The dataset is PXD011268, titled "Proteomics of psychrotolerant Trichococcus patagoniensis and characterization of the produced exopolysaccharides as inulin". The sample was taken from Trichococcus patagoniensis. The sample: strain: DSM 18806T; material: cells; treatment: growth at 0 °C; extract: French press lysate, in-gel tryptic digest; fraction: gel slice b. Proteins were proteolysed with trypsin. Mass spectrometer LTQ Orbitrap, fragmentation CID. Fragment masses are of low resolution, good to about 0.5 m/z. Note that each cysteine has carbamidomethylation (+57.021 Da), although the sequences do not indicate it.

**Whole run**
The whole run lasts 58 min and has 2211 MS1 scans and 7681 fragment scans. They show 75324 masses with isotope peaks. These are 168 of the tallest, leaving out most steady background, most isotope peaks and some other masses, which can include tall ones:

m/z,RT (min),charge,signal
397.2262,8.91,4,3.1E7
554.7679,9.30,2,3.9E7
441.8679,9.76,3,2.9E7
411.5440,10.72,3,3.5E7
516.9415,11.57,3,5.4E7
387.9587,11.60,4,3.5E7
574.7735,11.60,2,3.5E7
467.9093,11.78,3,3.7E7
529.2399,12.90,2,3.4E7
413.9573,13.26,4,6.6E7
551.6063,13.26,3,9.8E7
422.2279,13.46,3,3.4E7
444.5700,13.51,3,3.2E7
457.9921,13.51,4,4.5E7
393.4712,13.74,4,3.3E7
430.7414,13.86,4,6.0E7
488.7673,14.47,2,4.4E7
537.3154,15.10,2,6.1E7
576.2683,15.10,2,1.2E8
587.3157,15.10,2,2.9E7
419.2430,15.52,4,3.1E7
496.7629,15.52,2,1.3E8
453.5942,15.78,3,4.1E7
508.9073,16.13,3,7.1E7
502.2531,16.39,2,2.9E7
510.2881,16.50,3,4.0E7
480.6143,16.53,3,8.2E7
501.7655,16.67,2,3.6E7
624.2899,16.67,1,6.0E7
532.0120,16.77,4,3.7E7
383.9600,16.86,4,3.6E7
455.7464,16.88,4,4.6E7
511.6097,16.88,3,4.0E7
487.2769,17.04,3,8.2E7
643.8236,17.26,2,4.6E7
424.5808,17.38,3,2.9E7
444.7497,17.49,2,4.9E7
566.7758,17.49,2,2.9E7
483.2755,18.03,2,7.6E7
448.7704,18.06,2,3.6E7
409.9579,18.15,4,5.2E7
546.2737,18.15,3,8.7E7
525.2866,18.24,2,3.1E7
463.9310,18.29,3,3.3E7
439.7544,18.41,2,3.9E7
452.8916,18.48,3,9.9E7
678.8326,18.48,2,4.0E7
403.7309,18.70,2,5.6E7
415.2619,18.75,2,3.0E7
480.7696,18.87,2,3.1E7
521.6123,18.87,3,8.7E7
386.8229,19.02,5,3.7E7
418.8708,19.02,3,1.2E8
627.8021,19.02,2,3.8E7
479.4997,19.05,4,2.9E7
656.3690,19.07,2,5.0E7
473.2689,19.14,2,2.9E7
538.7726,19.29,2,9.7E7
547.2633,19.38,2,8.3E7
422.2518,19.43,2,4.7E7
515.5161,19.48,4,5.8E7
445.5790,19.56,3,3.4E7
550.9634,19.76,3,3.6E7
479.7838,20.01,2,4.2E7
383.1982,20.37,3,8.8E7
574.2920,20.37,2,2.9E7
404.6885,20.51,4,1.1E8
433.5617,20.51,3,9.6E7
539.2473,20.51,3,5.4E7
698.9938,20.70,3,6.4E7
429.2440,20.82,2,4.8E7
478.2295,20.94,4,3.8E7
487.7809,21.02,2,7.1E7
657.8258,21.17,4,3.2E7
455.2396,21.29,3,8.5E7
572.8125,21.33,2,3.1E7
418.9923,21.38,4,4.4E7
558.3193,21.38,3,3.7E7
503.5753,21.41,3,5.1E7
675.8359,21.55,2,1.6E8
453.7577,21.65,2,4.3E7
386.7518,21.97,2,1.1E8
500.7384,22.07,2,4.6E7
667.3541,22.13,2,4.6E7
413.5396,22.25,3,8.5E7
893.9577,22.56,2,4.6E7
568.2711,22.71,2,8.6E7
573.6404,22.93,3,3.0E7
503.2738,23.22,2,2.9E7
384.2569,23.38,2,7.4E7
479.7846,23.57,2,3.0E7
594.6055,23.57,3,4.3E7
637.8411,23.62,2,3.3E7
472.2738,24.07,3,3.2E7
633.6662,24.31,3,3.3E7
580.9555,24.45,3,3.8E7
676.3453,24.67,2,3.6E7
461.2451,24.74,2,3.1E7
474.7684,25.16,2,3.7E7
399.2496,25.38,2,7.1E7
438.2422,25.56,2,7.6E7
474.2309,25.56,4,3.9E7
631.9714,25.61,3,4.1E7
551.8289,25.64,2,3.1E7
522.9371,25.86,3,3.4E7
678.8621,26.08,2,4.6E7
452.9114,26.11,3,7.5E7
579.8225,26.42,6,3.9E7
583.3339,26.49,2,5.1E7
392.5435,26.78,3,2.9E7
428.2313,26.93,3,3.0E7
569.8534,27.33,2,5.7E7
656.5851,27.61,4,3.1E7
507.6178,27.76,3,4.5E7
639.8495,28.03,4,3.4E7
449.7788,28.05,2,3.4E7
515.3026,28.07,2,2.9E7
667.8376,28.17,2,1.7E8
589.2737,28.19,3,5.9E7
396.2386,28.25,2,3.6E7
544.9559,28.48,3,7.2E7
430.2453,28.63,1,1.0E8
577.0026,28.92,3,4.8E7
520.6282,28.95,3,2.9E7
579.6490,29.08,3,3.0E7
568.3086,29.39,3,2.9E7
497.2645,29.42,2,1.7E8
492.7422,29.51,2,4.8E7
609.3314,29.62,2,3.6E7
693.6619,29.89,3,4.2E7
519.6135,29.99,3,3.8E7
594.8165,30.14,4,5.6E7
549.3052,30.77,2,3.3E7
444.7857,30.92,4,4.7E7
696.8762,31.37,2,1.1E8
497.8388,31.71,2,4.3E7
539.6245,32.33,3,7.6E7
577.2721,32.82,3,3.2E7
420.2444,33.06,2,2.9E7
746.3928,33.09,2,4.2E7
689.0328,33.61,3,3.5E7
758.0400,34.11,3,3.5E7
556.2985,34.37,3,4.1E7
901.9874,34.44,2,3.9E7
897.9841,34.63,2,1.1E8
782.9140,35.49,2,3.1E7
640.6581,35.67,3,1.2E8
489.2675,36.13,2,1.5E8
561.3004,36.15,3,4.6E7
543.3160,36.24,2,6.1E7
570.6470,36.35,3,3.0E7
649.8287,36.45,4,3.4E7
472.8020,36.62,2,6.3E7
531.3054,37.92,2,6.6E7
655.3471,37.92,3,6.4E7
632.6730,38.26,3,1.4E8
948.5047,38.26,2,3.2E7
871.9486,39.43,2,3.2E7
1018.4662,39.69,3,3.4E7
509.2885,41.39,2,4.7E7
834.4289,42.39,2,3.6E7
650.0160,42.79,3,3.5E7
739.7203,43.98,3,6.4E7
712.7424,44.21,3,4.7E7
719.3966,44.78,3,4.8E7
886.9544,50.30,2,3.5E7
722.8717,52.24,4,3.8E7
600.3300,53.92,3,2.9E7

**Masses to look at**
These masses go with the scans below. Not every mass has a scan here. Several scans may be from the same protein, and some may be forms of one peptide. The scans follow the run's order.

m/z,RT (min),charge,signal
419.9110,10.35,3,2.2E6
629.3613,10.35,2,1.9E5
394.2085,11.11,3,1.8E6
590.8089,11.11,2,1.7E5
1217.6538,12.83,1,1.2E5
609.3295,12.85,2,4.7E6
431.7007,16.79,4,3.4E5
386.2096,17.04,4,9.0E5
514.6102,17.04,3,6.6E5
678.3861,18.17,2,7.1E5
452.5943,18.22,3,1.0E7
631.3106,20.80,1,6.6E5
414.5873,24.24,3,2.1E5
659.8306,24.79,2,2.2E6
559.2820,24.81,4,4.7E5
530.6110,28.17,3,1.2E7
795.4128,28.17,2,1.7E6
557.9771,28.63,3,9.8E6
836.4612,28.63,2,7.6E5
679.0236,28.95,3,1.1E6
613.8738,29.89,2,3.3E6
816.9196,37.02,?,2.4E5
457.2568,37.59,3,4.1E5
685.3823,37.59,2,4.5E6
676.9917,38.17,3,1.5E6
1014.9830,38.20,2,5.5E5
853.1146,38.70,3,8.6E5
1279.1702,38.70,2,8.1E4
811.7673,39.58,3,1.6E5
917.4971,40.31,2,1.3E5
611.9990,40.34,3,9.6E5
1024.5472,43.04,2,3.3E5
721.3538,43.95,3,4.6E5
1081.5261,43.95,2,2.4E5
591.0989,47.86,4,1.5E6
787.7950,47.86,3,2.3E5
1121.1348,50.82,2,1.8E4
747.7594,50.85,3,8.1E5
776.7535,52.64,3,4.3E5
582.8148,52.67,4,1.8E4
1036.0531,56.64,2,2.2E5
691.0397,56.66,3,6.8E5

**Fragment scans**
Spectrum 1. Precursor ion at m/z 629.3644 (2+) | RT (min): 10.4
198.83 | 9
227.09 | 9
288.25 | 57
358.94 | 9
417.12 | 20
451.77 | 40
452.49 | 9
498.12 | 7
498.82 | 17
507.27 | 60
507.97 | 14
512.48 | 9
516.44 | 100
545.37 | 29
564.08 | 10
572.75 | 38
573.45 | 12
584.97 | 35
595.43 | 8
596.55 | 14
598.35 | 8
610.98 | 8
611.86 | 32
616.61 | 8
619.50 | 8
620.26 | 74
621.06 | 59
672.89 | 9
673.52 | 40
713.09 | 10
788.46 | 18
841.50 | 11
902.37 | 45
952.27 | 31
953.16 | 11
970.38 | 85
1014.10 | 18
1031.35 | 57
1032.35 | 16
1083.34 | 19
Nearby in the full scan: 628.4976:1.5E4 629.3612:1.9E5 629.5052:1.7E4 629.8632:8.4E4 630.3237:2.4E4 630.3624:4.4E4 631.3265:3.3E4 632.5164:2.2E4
Peptide matches:
  LIENDKKELR	99%
From: Protein translocase subunit SecA (secA, A0A2T5IMH3)
Identified fragments: 227.09 [b2], 288.25 [y2], 417.12 [y3], 451.77 [y7++], 516.44 [y8++], 545.37 [y4], 572.75 [y9++], 584.97 [b5], 620.26 [precursor-H2O++], 673.52 [y5], 713.09 [b6], 788.46 [y6], 841.50 [b7], 902.37 [y7], 970.38 [b8], 1031.35 [y8], 1032.35 [y8 isotope], 1083.34 [b9]

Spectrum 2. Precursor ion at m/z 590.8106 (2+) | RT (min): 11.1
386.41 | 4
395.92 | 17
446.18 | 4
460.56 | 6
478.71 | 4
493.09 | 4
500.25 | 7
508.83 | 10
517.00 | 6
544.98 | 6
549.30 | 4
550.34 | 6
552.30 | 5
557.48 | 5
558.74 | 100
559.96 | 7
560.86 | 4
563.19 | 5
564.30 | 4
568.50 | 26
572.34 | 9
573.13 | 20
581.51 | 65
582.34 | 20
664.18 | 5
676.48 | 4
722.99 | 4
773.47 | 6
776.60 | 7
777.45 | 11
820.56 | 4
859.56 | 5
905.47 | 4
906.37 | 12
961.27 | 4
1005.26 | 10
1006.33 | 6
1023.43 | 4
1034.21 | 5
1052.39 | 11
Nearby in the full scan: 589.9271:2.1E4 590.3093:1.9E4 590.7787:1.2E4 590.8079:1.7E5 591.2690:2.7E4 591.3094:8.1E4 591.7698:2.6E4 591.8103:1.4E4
Peptide matches:
  M[+15.9949]QKLM[+15.9949]EIQK	99%
From: Protein translocase subunit SecA (secA, A0A2T5IMH3)
Identified fragments: 581.51 [precursor-H2O++], 777.45 [y6], 905.47 [y7], 906.37 [b7], 1034.21 [b8]

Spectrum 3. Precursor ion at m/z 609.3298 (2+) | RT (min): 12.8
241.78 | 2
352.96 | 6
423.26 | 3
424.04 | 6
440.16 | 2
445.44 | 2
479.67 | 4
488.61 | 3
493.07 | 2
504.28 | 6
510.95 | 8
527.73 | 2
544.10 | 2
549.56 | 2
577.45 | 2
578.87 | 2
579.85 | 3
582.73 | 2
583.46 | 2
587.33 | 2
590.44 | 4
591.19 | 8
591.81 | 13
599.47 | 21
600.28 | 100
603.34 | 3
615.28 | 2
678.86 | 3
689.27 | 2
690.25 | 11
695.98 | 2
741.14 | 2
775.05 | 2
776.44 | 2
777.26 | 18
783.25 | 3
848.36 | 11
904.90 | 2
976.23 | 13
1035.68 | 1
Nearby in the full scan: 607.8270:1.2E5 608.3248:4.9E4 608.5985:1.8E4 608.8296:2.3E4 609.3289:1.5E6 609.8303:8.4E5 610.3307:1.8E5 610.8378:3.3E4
Peptide matches:
  QIQASSVNGSVK	99%
From: DUF4097 and DUF4098 domain-containing protein YvlB (C8U37_106140, A0A2T5IMF2)
Identified fragments: 352.96 [b3-NH3], 423.26 [b4-H2O], 424.04 [b4-NH3], 479.67 [y10-H2O++], 488.61 [y10++], 504.28 [y5], 510.95 [b5-NH3], 587.33 [a6], 600.28 [precursor-H2O++], 603.34 [y6], 615.28 [b6], 690.25 [y7], 777.26 [y8], 848.36 [y9], 976.23 [y10]

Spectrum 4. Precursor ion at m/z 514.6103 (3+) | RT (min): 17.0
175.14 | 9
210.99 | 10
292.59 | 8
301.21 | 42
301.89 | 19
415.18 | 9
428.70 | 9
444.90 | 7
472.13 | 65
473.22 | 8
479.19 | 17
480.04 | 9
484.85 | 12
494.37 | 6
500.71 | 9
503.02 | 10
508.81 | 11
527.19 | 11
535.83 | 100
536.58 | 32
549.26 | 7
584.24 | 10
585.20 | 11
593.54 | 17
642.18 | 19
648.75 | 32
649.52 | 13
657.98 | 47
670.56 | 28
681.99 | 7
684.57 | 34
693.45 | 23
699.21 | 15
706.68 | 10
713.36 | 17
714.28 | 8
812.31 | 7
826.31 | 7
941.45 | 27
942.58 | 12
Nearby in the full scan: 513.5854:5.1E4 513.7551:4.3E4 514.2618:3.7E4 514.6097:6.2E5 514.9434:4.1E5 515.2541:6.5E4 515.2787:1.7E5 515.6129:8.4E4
Peptide matches:
  AREDLGALDRAQAR	99%
From: S1 motif domain-containing protein (C8U37_10567, A0A2T5IMY0)
Identified fragments: 175.14 [y1], 210.99 [b2-NH3], 301.21 [y5++ or y8+++], 415.18 [y7++], 472.13 [b4], 473.22 [b4 isotope], 479.19 [y9++], 508.81 [precursor-H2O+++], 535.83 [y10++], 549.26 [b10++], 584.24 [y5-NH3 or y11-H2O++], 585.20 [b5], 593.54 [y11++], 642.18 [b6], 648.75 [b12++], 657.98 [y12++], 684.57 [b13++], 699.21 [y6-NH3], 713.36 [b7], 714.28 [b7 isotope], 812.31 [y7-NH3], 826.31 [b8], 941.45 [b9], 942.58 [b9 isotope]

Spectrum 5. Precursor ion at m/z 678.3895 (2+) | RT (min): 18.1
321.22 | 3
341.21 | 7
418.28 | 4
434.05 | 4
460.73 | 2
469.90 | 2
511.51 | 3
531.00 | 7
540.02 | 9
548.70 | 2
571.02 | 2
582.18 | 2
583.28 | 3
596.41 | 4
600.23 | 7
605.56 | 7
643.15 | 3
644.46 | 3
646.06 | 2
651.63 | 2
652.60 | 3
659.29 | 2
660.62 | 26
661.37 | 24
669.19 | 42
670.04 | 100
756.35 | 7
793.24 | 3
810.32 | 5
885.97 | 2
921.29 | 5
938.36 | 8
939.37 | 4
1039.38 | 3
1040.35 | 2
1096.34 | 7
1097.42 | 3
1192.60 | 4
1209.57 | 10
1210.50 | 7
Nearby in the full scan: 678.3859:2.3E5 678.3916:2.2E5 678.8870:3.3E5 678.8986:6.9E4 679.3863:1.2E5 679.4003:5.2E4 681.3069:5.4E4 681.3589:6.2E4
Peptide matches:
  QSVREPLQTGLK	99%
From: ATP synthase subunit alpha (atpA, A0A2T5IN56)
Identified fragments: 418.28 [y4], 540.02 [b10-H2O++ or b10-NH3++], 582.18 [b5-H2O], 583.28 [b5-NH3], 600.23 [b5], 659.29 [y6], 669.19 [precursor-H2O++], 756.35 [y7], 793.24 [b7-NH3], 810.32 [b7], 921.29 [b8-NH3], 938.36 [b8], 939.37 [b8 isotope], 1039.38 [b9], 1040.35 [b9 isotope], 1096.34 [b10], 1097.42 [b10 isotope], 1192.60 [b11-NH3], 1209.57 [b11]

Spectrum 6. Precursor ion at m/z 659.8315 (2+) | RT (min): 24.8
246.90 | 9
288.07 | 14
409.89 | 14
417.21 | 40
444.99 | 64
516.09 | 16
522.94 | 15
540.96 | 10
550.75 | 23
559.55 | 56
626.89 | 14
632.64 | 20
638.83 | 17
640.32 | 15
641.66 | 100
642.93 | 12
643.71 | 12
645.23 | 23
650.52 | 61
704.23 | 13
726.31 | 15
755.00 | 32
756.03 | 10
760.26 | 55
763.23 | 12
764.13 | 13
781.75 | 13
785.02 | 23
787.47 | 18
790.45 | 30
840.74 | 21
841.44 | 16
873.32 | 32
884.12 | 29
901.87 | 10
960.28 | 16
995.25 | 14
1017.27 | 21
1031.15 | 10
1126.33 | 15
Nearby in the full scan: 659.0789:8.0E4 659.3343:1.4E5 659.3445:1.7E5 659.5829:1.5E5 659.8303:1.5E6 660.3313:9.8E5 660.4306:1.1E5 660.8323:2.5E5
Peptide matches:
  EATGSLDEVEIR	99%
From: S1 motif domain-containing protein (C8U37_10567, A0A2T5IMY0)
Identified fragments: 288.07 [y2], 417.21 [y3], 516.09 [y4], 559.55 [y10++], 645.23 [y5], 650.52 [precursor-H2O++], 760.26 [y6], 873.32 [y7], 960.28 [y8], 1017.27 [y9], 1031.15 [b10], 1126.33 [b11-H2O]

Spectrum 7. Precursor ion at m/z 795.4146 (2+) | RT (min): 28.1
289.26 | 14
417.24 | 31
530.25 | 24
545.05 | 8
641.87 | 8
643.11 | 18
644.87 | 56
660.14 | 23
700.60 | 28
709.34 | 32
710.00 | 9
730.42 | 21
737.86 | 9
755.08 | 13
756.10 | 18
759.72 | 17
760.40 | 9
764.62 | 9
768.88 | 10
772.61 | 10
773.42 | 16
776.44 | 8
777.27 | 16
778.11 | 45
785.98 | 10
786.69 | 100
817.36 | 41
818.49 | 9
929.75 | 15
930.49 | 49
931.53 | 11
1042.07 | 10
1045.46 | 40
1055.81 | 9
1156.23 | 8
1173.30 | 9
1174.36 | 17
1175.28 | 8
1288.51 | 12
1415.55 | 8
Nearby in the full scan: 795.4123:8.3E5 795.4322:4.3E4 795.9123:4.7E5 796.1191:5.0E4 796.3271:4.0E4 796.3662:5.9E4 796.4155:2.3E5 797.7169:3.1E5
Peptide matches:
  ATENEDLSSLIKNR	99%
From: ATP synthase subunit alpha (atpA, A0A2T5IN56)
Identified fragments: 289.26 [y2], 417.24 [y3], 530.25 [y4], 545.05 [b5], 643.11 [b6-NH3], 644.87 [y11++], 660.14 [b6], 709.34 [y12++], 730.42 [y6], 755.08 [b7-H2O], 756.10 [b7-NH3], 759.72 [y13++], 773.42 [b7], 786.69 [precursor-H2O++], 817.36 [y7], 818.49 [y7 isotope], 930.49 [y8], 931.53 [y8 isotope], 1045.46 [y9], 1156.23 [b11-NH3], 1173.30 [b11], 1174.36 [y10], 1175.28 [y10 isotope], 1288.51 [y11], 1415.55 [b13]

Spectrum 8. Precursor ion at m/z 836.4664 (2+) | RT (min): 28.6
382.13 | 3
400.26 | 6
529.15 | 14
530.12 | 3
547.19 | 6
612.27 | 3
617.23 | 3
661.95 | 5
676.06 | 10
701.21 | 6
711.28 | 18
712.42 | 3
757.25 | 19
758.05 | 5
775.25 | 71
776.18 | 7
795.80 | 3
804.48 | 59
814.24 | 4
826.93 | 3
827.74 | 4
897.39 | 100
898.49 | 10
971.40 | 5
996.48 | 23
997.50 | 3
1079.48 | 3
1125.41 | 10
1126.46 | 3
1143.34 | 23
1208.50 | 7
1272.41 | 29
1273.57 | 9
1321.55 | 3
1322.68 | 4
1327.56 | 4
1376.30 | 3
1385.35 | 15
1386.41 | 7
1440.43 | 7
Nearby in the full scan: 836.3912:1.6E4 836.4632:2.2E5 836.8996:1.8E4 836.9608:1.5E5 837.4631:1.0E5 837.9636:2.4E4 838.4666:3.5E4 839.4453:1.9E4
Peptide matches:
  TGKIM[+15.9949]EVPVGDALIGR	99%
From: ATP synthase subunit alpha (atpA, A0A2T5IN56)
Identified fragments: 382.13 [b4-H2O], 400.26 [b4], 529.15 [y5 or b5-H2O], 547.19 [b5], 676.06 [b6], 701.21 [y7], 757.25 [b7-H2O or y14++], 775.25 [b7], 776.18 [b7 isotope], 897.39 [y9], 898.49 [y9 isotope], 971.40 [b9], 996.48 [y10], 997.50 [y10 isotope], 1125.41 [y11], 1143.34 [b11], 1272.41 [y12], 1273.57 [y12 isotope], 1327.56 [b13], 1385.35 [y13], 1386.41 [y13 isotope], 1440.43 [b14]

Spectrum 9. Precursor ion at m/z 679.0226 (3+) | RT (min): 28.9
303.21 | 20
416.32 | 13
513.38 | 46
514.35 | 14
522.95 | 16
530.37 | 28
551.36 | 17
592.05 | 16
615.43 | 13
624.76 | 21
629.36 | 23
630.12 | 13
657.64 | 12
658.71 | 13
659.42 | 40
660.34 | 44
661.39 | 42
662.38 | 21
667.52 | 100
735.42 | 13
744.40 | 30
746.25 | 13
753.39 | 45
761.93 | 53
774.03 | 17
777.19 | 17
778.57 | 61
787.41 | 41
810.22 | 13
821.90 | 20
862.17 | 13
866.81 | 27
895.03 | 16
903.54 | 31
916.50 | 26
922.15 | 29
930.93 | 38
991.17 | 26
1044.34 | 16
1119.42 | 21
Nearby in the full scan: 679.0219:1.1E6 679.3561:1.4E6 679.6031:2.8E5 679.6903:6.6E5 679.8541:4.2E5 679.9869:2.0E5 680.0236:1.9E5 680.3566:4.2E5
Peptide matches: not identified

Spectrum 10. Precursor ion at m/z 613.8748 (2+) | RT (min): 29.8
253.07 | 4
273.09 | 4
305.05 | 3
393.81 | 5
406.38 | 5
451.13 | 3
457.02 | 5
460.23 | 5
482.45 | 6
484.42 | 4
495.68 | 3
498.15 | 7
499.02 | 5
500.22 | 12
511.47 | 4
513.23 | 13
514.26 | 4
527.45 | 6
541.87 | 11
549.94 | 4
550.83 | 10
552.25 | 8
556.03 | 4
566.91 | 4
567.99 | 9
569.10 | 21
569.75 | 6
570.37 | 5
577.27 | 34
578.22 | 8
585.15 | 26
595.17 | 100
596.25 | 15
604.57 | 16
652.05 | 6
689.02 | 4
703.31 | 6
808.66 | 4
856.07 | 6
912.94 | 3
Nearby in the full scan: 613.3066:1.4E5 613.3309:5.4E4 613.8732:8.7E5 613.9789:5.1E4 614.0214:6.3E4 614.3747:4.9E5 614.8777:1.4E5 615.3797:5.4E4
Peptide matches: unknown

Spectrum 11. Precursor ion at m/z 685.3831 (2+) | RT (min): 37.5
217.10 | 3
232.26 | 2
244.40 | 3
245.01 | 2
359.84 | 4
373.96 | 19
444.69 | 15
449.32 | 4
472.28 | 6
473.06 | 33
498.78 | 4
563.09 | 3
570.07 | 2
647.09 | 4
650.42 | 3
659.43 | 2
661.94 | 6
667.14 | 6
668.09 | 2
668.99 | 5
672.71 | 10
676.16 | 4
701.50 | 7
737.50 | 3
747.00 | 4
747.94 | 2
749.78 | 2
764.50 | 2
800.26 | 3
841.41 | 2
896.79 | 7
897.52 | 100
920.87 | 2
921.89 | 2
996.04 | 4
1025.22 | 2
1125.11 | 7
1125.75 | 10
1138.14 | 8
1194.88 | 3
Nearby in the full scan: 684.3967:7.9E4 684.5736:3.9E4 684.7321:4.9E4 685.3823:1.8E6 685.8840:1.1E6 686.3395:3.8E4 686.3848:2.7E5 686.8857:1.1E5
Relative to scan 8, this peptide measures about 302.17 Da lighter. Recurring here: scan 8's y9 and y11. Moved by the same mass: that scan's b5 to 245.01 (b2 here), b6 to 373.96 (b3 here), b7 to 473.06 (b4 here), b11 to 841.41 (b8 here), b13 to 1025.22 (b10 here).
Peptide matches:
  IMEVPVGDALIGR	99%
From: ATP synthase subunit alpha (atpA, A0A2T5IN56)
Identified fragments: 217.10 [a2], 245.01 [b2], 373.96 [b3], 449.32 [y9++], 473.06 [b4], 498.78 [y10++], 563.09 [y11++], 570.07 [b5], 676.16 [precursor-H2O++], 800.26 [y8], 841.41 [b8], 897.52 [y9], 1025.22 [b10], 1125.75 [y11]

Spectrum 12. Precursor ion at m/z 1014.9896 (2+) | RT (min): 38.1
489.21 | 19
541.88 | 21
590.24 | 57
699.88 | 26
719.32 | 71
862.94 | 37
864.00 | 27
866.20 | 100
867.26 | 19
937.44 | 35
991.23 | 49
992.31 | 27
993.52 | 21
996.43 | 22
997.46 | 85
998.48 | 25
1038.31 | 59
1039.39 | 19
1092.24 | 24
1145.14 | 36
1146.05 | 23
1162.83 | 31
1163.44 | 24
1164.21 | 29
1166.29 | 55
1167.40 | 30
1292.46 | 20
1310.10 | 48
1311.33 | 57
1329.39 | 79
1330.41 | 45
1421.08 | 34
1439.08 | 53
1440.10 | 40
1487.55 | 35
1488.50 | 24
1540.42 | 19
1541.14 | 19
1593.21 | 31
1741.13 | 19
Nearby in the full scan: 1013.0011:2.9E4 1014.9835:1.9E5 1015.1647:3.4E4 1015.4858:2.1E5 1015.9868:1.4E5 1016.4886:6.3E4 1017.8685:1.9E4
Peptide matches:
  LAELDSAYQTAFETAENR	99%
From: Zinc transport system substrate-binding protein (C8U37_10356, A0A2T5IPC5)
Identified fragments: 489.21 [y4], 541.88 [b5], 590.24 [y5], 699.88 [b7], 719.32 [y6], 866.20 [y7], 867.26 [y7 isotope], 937.44 [y8], 991.23 [b9], 992.31 [b9 isotope], 1038.31 [y9], 1039.39 [y9 isotope], 1092.24 [b10], 1163.44 [b11], 1166.29 [y10], 1167.40 [y10 isotope], 1292.46 [b12-H2O], 1329.39 [y11], 1330.41 [y11 isotope], 1487.55 [y13], 1488.50 [y13 isotope], 1540.42 [b14]

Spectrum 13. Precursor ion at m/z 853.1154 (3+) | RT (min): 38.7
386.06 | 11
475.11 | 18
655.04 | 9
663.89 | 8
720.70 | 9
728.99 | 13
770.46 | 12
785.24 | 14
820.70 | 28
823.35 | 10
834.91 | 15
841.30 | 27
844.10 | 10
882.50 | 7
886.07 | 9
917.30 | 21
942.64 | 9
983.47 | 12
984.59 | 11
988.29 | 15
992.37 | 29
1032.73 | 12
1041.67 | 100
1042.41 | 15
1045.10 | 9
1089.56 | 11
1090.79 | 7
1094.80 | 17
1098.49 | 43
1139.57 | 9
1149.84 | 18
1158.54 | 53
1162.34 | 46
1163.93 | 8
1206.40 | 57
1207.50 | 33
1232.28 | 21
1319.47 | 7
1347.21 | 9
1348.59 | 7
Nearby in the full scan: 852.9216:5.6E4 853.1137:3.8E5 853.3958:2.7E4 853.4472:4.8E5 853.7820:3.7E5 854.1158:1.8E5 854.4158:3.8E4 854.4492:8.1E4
Peptide matches:
  IQQVWSKLNLDDEAEDVVIQSK	99%
From: Protein translocase subunit SecA (secA, A0A2T5IMH3)
Identified fragments: 475.11 [y4], 655.04 [b5 or b11-NH3++], 720.70 [b12++], 785.24 [b13++], 820.70 [b14++], 844.10 [y15++], 917.30 [y8], 983.47 [b8], 988.29 [y9], 992.37 [b17++], 1041.67 [b18++], 1045.10 [y18++], 1089.56 [b19-H2O++], 1094.80 [y19++], 1098.49 [b19++], 1158.54 [y20++], 1162.34 [b20++], 1206.40 [b21++], 1232.28 [y11]

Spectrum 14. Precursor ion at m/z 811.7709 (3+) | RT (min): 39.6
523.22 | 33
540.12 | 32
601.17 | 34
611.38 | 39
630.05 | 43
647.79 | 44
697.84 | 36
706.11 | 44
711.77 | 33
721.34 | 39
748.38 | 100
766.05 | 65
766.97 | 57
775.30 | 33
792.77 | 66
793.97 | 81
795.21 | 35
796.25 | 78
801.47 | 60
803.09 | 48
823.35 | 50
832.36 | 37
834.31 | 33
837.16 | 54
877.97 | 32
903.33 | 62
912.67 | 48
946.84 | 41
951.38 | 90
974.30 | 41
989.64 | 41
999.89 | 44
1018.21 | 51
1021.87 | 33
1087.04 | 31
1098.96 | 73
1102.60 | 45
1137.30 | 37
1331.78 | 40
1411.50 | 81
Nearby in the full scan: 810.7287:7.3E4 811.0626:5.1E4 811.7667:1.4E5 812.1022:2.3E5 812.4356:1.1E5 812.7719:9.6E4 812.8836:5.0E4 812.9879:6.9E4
Peptide matches:
  VLKNPQSIAAPIVQAAYEDSYR	90%
From: S1 motif domain-containing protein (C8U37_10567, A0A2T5IMY0)
Identified fragments: 540.12 [y4], 706.11 [y12++], 766.05 [b15++], 801.47 [b16++], 832.36 [y6], 834.31 [y15++], 903.33 [y7], 951.38 [b9], 974.30 [y8], 1331.78 [b13], 1411.50 [y12]

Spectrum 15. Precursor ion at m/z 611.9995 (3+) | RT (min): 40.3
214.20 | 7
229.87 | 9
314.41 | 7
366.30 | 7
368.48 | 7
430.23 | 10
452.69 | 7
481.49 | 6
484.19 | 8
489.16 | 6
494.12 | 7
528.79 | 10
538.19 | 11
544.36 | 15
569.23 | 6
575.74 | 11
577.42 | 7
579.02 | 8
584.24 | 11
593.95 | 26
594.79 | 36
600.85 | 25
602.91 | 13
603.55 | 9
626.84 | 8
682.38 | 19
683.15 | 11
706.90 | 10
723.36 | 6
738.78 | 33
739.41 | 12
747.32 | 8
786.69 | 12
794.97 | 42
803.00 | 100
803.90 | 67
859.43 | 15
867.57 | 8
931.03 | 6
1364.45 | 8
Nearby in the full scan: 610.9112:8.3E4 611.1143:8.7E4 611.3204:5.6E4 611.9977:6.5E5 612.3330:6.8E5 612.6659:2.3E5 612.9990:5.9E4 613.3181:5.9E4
Peptide matches:
  TQQIFEIDPWKVTTK	90%
From: Maltose phosphorylase (C8U37_10483, A0A2T5INN0)
Identified fragments: 229.87 [b2], 430.23 [y7++ or y4-H2O], 544.36 [y9++], 682.38 [y11++], 738.78 [y12++], 747.32 [b6], 803.00 [y13++], 859.43 [y7]

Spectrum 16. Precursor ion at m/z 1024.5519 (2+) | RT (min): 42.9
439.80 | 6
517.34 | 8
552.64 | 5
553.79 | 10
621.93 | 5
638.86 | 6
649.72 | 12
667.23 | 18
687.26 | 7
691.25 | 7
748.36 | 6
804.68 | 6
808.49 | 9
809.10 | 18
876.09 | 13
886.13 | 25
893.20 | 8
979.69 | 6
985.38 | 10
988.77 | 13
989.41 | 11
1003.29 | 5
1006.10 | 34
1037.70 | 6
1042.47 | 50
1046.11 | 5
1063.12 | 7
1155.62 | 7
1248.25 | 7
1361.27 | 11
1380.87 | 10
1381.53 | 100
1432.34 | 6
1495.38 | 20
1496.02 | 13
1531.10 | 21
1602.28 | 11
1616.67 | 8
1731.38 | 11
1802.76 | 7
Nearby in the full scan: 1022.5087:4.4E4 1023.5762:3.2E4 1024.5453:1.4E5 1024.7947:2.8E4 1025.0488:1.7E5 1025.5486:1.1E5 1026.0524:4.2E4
Peptide matches:
  YLYLNPEIGGQIAVAEAAR	99%
From: Phosphoribosylformylglycinamidine synthase subunit PurL (purL, A0A2T5IIH5)
Identified fragments: 517.34 [y5], 667.23 [b5], 687.26 [y7], 691.25 [y14++], 748.36 [y15++], 804.68 [y16++], 876.09 [b7-NH3], 886.13 [y17++], 893.20 [b7], 985.38 [y10], 989.41 [b8-NH3], 1006.10 [b8], 1042.47 [y11], 1155.62 [y12], 1248.25 [b11], 1361.27 [b12], 1381.53 [y14], 1495.38 [y15], 1802.76 [b17]

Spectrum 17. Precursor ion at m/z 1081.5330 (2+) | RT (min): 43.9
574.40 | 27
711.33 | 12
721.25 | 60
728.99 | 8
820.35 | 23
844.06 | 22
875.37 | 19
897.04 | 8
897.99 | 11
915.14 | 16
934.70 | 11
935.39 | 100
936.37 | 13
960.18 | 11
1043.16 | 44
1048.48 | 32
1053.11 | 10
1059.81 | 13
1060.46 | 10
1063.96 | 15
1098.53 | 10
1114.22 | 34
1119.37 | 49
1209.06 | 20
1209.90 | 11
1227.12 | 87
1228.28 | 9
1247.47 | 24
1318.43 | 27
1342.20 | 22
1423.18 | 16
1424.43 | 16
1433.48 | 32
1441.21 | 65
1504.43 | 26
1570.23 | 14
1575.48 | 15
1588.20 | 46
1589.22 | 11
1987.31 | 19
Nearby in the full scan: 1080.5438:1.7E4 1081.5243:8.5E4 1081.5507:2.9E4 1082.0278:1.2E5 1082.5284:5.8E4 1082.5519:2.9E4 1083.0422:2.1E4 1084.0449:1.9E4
Peptide matches:
  NELTEAADAQAIDVFGDNLR	99%
From: S1 motif domain-containing protein (C8U37_10567, A0A2T5IMY0)
Identified fragments: 721.25 [y6], 728.99 [b7], 820.35 [y7], 844.06 [b8], 897.04 [b9-H2O], 897.99 [b9-NH3], 915.14 [b9], 935.39 [y8], 936.37 [y8 isotope], 960.18 [y18++], 1043.16 [b10], 1048.48 [y9], 1114.22 [b11], 1119.37 [y10], 1227.12 [b12], 1228.28 [b12 isotope], 1247.47 [y11], 1318.43 [y12], 1342.20 [b13], 1424.43 [b14-NH3], 1433.48 [y13], 1441.21 [b14], 1504.43 [y14], 1575.48 [y15]

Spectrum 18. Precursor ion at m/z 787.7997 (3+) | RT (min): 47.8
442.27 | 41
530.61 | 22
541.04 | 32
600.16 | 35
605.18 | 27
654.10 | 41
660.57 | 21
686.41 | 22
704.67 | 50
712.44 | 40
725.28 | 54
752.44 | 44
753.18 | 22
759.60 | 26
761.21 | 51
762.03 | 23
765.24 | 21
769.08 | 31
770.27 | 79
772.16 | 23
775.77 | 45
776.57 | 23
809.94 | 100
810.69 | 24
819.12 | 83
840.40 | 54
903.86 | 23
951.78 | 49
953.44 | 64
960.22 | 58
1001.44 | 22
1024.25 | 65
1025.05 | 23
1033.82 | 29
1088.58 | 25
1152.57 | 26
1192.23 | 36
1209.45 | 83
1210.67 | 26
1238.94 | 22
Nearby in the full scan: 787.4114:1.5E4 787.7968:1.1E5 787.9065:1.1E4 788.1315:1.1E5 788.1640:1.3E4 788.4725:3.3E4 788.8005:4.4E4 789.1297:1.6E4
Peptide matches:
  QSVREPLQTGLKALDALVPIGR	99%
From: ATP synthase subunit alpha (atpA, A0A2T5IN56)
Identified fragments: 442.27 [y4], 541.04 [y5], 600.16 [b5], 605.18 [b11++], 654.10 [y6], 660.57 [b12-H2O++ or b12-NH3++], 704.67 [b13++], 712.44 [y14++], 725.28 [y7], 752.44 [b14-H2O++], 761.21 [b14++], 819.12 [b15++], 840.40 [y8], 953.44 [y9], 960.22 [b18++], 1024.25 [y19++ or y10], 1152.57 [y11], 1209.45 [b11]

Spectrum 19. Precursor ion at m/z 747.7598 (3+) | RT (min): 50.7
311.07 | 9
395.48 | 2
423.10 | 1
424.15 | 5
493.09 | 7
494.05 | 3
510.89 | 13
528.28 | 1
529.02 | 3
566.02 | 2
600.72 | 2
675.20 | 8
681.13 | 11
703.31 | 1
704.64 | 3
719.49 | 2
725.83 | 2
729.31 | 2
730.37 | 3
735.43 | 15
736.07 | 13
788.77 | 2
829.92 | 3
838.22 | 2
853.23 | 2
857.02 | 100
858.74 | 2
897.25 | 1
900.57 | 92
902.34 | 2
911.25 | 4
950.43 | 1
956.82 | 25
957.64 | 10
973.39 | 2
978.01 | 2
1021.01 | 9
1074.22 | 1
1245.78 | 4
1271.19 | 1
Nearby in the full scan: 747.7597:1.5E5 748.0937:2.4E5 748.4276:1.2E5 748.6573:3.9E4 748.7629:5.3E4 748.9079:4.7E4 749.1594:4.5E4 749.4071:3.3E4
Peptide matches:
  EAQLSPEQILEFEKVVILR	90%
From: Protein translocase subunit SecA (secA, A0A2T5IMH3)
Identified fragments: 311.07 [b3-H2O], 424.15 [b4-H2O], 600.72 [y15+++], 675.20 [y17-H2O+++], 681.13 [y17+++], 735.43 [y12-NH3++ or y12-H2O++], 857.02 [y14++], 900.57 [y15++], 956.82 [y16++], 1021.01 [y17++], 1245.78 [y10]

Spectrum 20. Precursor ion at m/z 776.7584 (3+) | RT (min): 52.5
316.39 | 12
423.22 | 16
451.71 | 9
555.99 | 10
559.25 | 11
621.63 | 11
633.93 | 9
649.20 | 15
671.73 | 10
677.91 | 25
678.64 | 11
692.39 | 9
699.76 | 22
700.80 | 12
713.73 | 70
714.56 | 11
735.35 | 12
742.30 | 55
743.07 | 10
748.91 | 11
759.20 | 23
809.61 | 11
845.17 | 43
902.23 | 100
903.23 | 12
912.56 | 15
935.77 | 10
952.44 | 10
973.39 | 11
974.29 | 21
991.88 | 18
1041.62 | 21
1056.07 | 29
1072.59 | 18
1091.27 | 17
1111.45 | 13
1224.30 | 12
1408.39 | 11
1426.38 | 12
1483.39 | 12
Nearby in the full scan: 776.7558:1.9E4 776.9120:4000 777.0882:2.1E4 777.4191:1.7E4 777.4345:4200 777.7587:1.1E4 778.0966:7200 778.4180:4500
Peptide matches:
  EKGLAPFAEWLLAGPTGGSVEAK	90%
From: S1 motif domain-containing protein (C8U37_10567, A0A2T5IMY0)
Identified fragments: 423.22 [y9++], 451.71 [y10++], 621.63 [b11++], 678.64 [b12++], 713.73 [b13++], 742.30 [b14++], 845.17 [y9], 902.23 [y10], 903.23 [y10 isotope], 973.39 [y11], 991.88 [b20++], 1056.07 [b21++], 1224.30 [b11-H2O], 1426.38 [b13], 1483.39 [b14]

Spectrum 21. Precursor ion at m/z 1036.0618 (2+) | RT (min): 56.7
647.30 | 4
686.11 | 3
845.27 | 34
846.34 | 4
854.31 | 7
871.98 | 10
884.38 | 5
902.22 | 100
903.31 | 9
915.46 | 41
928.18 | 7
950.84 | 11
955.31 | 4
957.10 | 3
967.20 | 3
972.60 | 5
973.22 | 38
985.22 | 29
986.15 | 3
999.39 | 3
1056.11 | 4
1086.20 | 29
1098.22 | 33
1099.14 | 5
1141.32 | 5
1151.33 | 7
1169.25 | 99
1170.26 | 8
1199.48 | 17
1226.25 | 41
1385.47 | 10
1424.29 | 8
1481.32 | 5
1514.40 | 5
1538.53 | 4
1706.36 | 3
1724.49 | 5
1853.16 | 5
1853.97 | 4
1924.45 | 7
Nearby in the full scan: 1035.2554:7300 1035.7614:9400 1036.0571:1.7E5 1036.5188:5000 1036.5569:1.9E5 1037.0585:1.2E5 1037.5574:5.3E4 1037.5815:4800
Relative to scan 20, the neutral mass is about 257.14 Da lighter. Shared peaks include scan 20's y9, y10 and y11. Moved by the same mass: scan 20's b13 to 1169.25 (b11 here), b14 to 1226.25 (b12 here).
Peptide matches:
  GLAPFAEWLLAGPTGGSVEAK	90%
From: S1 motif domain-containing protein (C8U37_10567, A0A2T5IMY0)
Identified fragments: 686.11 [b7], 845.27 [y9], 846.34 [y9 isotope], 871.98 [b8], 902.22 [y10], 903.31 [y10 isotope], 915.46 [y18++], 950.84 [y19++], 955.31 [y11-H2O], 957.10 [a9], 967.20 [b9-H2O], 973.22 [y11], 985.22 [b9], 986.15 [b9 isotope], 1086.20 [y12], 1098.22 [b10], 1099.14 [b10 isotope], 1141.32 [a11], 1151.33 [b11-H2O], 1169.25 [b11], 1170.26 [b11 isotope], 1199.48 [y13], 1226.25 [b12], 1385.47 [y14], 1424.29 [b14], 1481.32 [b15], 1514.40 [y15], 1538.53 [b16], 1724.49 [b18]

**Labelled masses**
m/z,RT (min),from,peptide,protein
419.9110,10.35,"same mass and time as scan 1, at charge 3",LIENDKKELR,secA
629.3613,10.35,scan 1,LIENDKKELR,secA
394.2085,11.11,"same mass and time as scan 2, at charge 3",M[+15.9949]QKLM[+15.9949]EIQK,secA
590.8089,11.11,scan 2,M[+15.9949]QKLM[+15.9949]EIQK,secA
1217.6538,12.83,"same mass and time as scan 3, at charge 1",QIQASSVNGSVK,DUF4097 and DUF4098 domain-containing protein YvlB (A0A2T5IMF2)
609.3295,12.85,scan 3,QIQASSVNGSVK,DUF4097 and DUF4098 domain-containing protein YvlB (A0A2T5IMF2)
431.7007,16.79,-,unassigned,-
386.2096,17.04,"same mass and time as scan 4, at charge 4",AREDLGALDRAQAR,S1 motif domain-containing protein (A0A2T5IMY0)
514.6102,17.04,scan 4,AREDLGALDRAQAR,S1 motif domain-containing protein (A0A2T5IMY0)
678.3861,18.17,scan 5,QSVREPLQTGLK,atpA
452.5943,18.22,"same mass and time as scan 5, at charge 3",QSVREPLQTGLK,atpA
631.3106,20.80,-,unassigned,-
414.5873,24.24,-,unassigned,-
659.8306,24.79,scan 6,EATGSLDEVEIR,S1 motif domain-containing protein (A0A2T5IMY0)
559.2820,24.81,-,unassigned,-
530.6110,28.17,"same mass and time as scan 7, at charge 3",ATENEDLSSLIKNR,atpA
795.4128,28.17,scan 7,ATENEDLSSLIKNR,atpA
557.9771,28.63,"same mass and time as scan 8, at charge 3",TGKIM[+15.9949]EVPVGDALIGR,atpA
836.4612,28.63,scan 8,TGKIM[+15.9949]EVPVGDALIGR,atpA
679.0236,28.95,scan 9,unassigned,-
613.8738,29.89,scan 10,unassigned,-
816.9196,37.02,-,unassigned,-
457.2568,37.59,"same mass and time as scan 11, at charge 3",IMEVPVGDALIGR,atpA
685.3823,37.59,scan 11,IMEVPVGDALIGR,atpA
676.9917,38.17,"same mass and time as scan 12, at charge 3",LAELDSAYQTAFETAENR,Zinc transport system substrate-binding protein (A0A2T5IPC5)
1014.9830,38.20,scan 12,LAELDSAYQTAFETAENR,Zinc transport system substrate-binding protein (A0A2T5IPC5)
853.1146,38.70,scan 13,IQQVWSKLNLDDEAEDVVIQSK,secA
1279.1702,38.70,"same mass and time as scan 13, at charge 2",IQQVWSKLNLDDEAEDVVIQSK,secA
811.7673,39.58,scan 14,VLKNPQSIAAPIVQAAYEDSYR,S1 motif domain-containing protein (A0A2T5IMY0)
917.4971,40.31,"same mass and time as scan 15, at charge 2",TQQIFEIDPWKVTTK,Maltose phosphorylase (A0A2T5INN0)
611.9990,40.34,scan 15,TQQIFEIDPWKVTTK,Maltose phosphorylase (A0A2T5INN0)
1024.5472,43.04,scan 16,YLYLNPEIGGQIAVAEAAR,purL
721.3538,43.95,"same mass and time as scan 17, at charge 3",NELTEAADAQAIDVFGDNLR,S1 motif domain-containing protein (A0A2T5IMY0)
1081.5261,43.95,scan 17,NELTEAADAQAIDVFGDNLR,S1 motif domain-containing protein (A0A2T5IMY0)
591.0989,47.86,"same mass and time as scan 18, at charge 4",QSVREPLQTGLKALDALVPIGR,atpA
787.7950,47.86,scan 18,QSVREPLQTGLKALDALVPIGR,atpA
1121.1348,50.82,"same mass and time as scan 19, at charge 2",EAQLSPEQILEFEKVVILR,secA
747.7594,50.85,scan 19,EAQLSPEQILEFEKVVILR,secA
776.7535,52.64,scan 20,EKGLAPFAEWLLAGPTGGSVEAK,S1 motif domain-containing protein (A0A2T5IMY0)
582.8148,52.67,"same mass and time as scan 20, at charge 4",EKGLAPFAEWLLAGPTGGSVEAK,S1 motif domain-containing protein (A0A2T5IMY0)
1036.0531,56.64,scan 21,GLAPFAEWLLAGPTGGSVEAK,S1 motif domain-containing protein (A0A2T5IMY0)
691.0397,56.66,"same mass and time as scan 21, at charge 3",GLAPFAEWLLAGPTGGSVEAK,S1 motif domain-containing protein (A0A2T5IMY0)

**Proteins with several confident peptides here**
- Scans 1, 2, 13 and 19: 4 peptides of Protein translocase subunit SecA (secA, A0A2T5IMH3). These scans cover residues 8-17, 554-575, 702-720 and 824-832 of its 849 residues.
- Scans 4, 6, 14, 17, 20 and 21: 6 peptides of S1 motif domain-containing protein (C8U37_10567, A0A2T5IMY0). These scans cover residues 47-58, 124-146, 259-280, 293-312 and 594-607 of its 725 residues.
- Scans 5, 7, 8, 11 and 18: 5 peptides of ATP synthase subunit alpha (atpA, A0A2T5IN56). These scans cover residues 2-15, 91-106 and 140-161 of its 503 residues.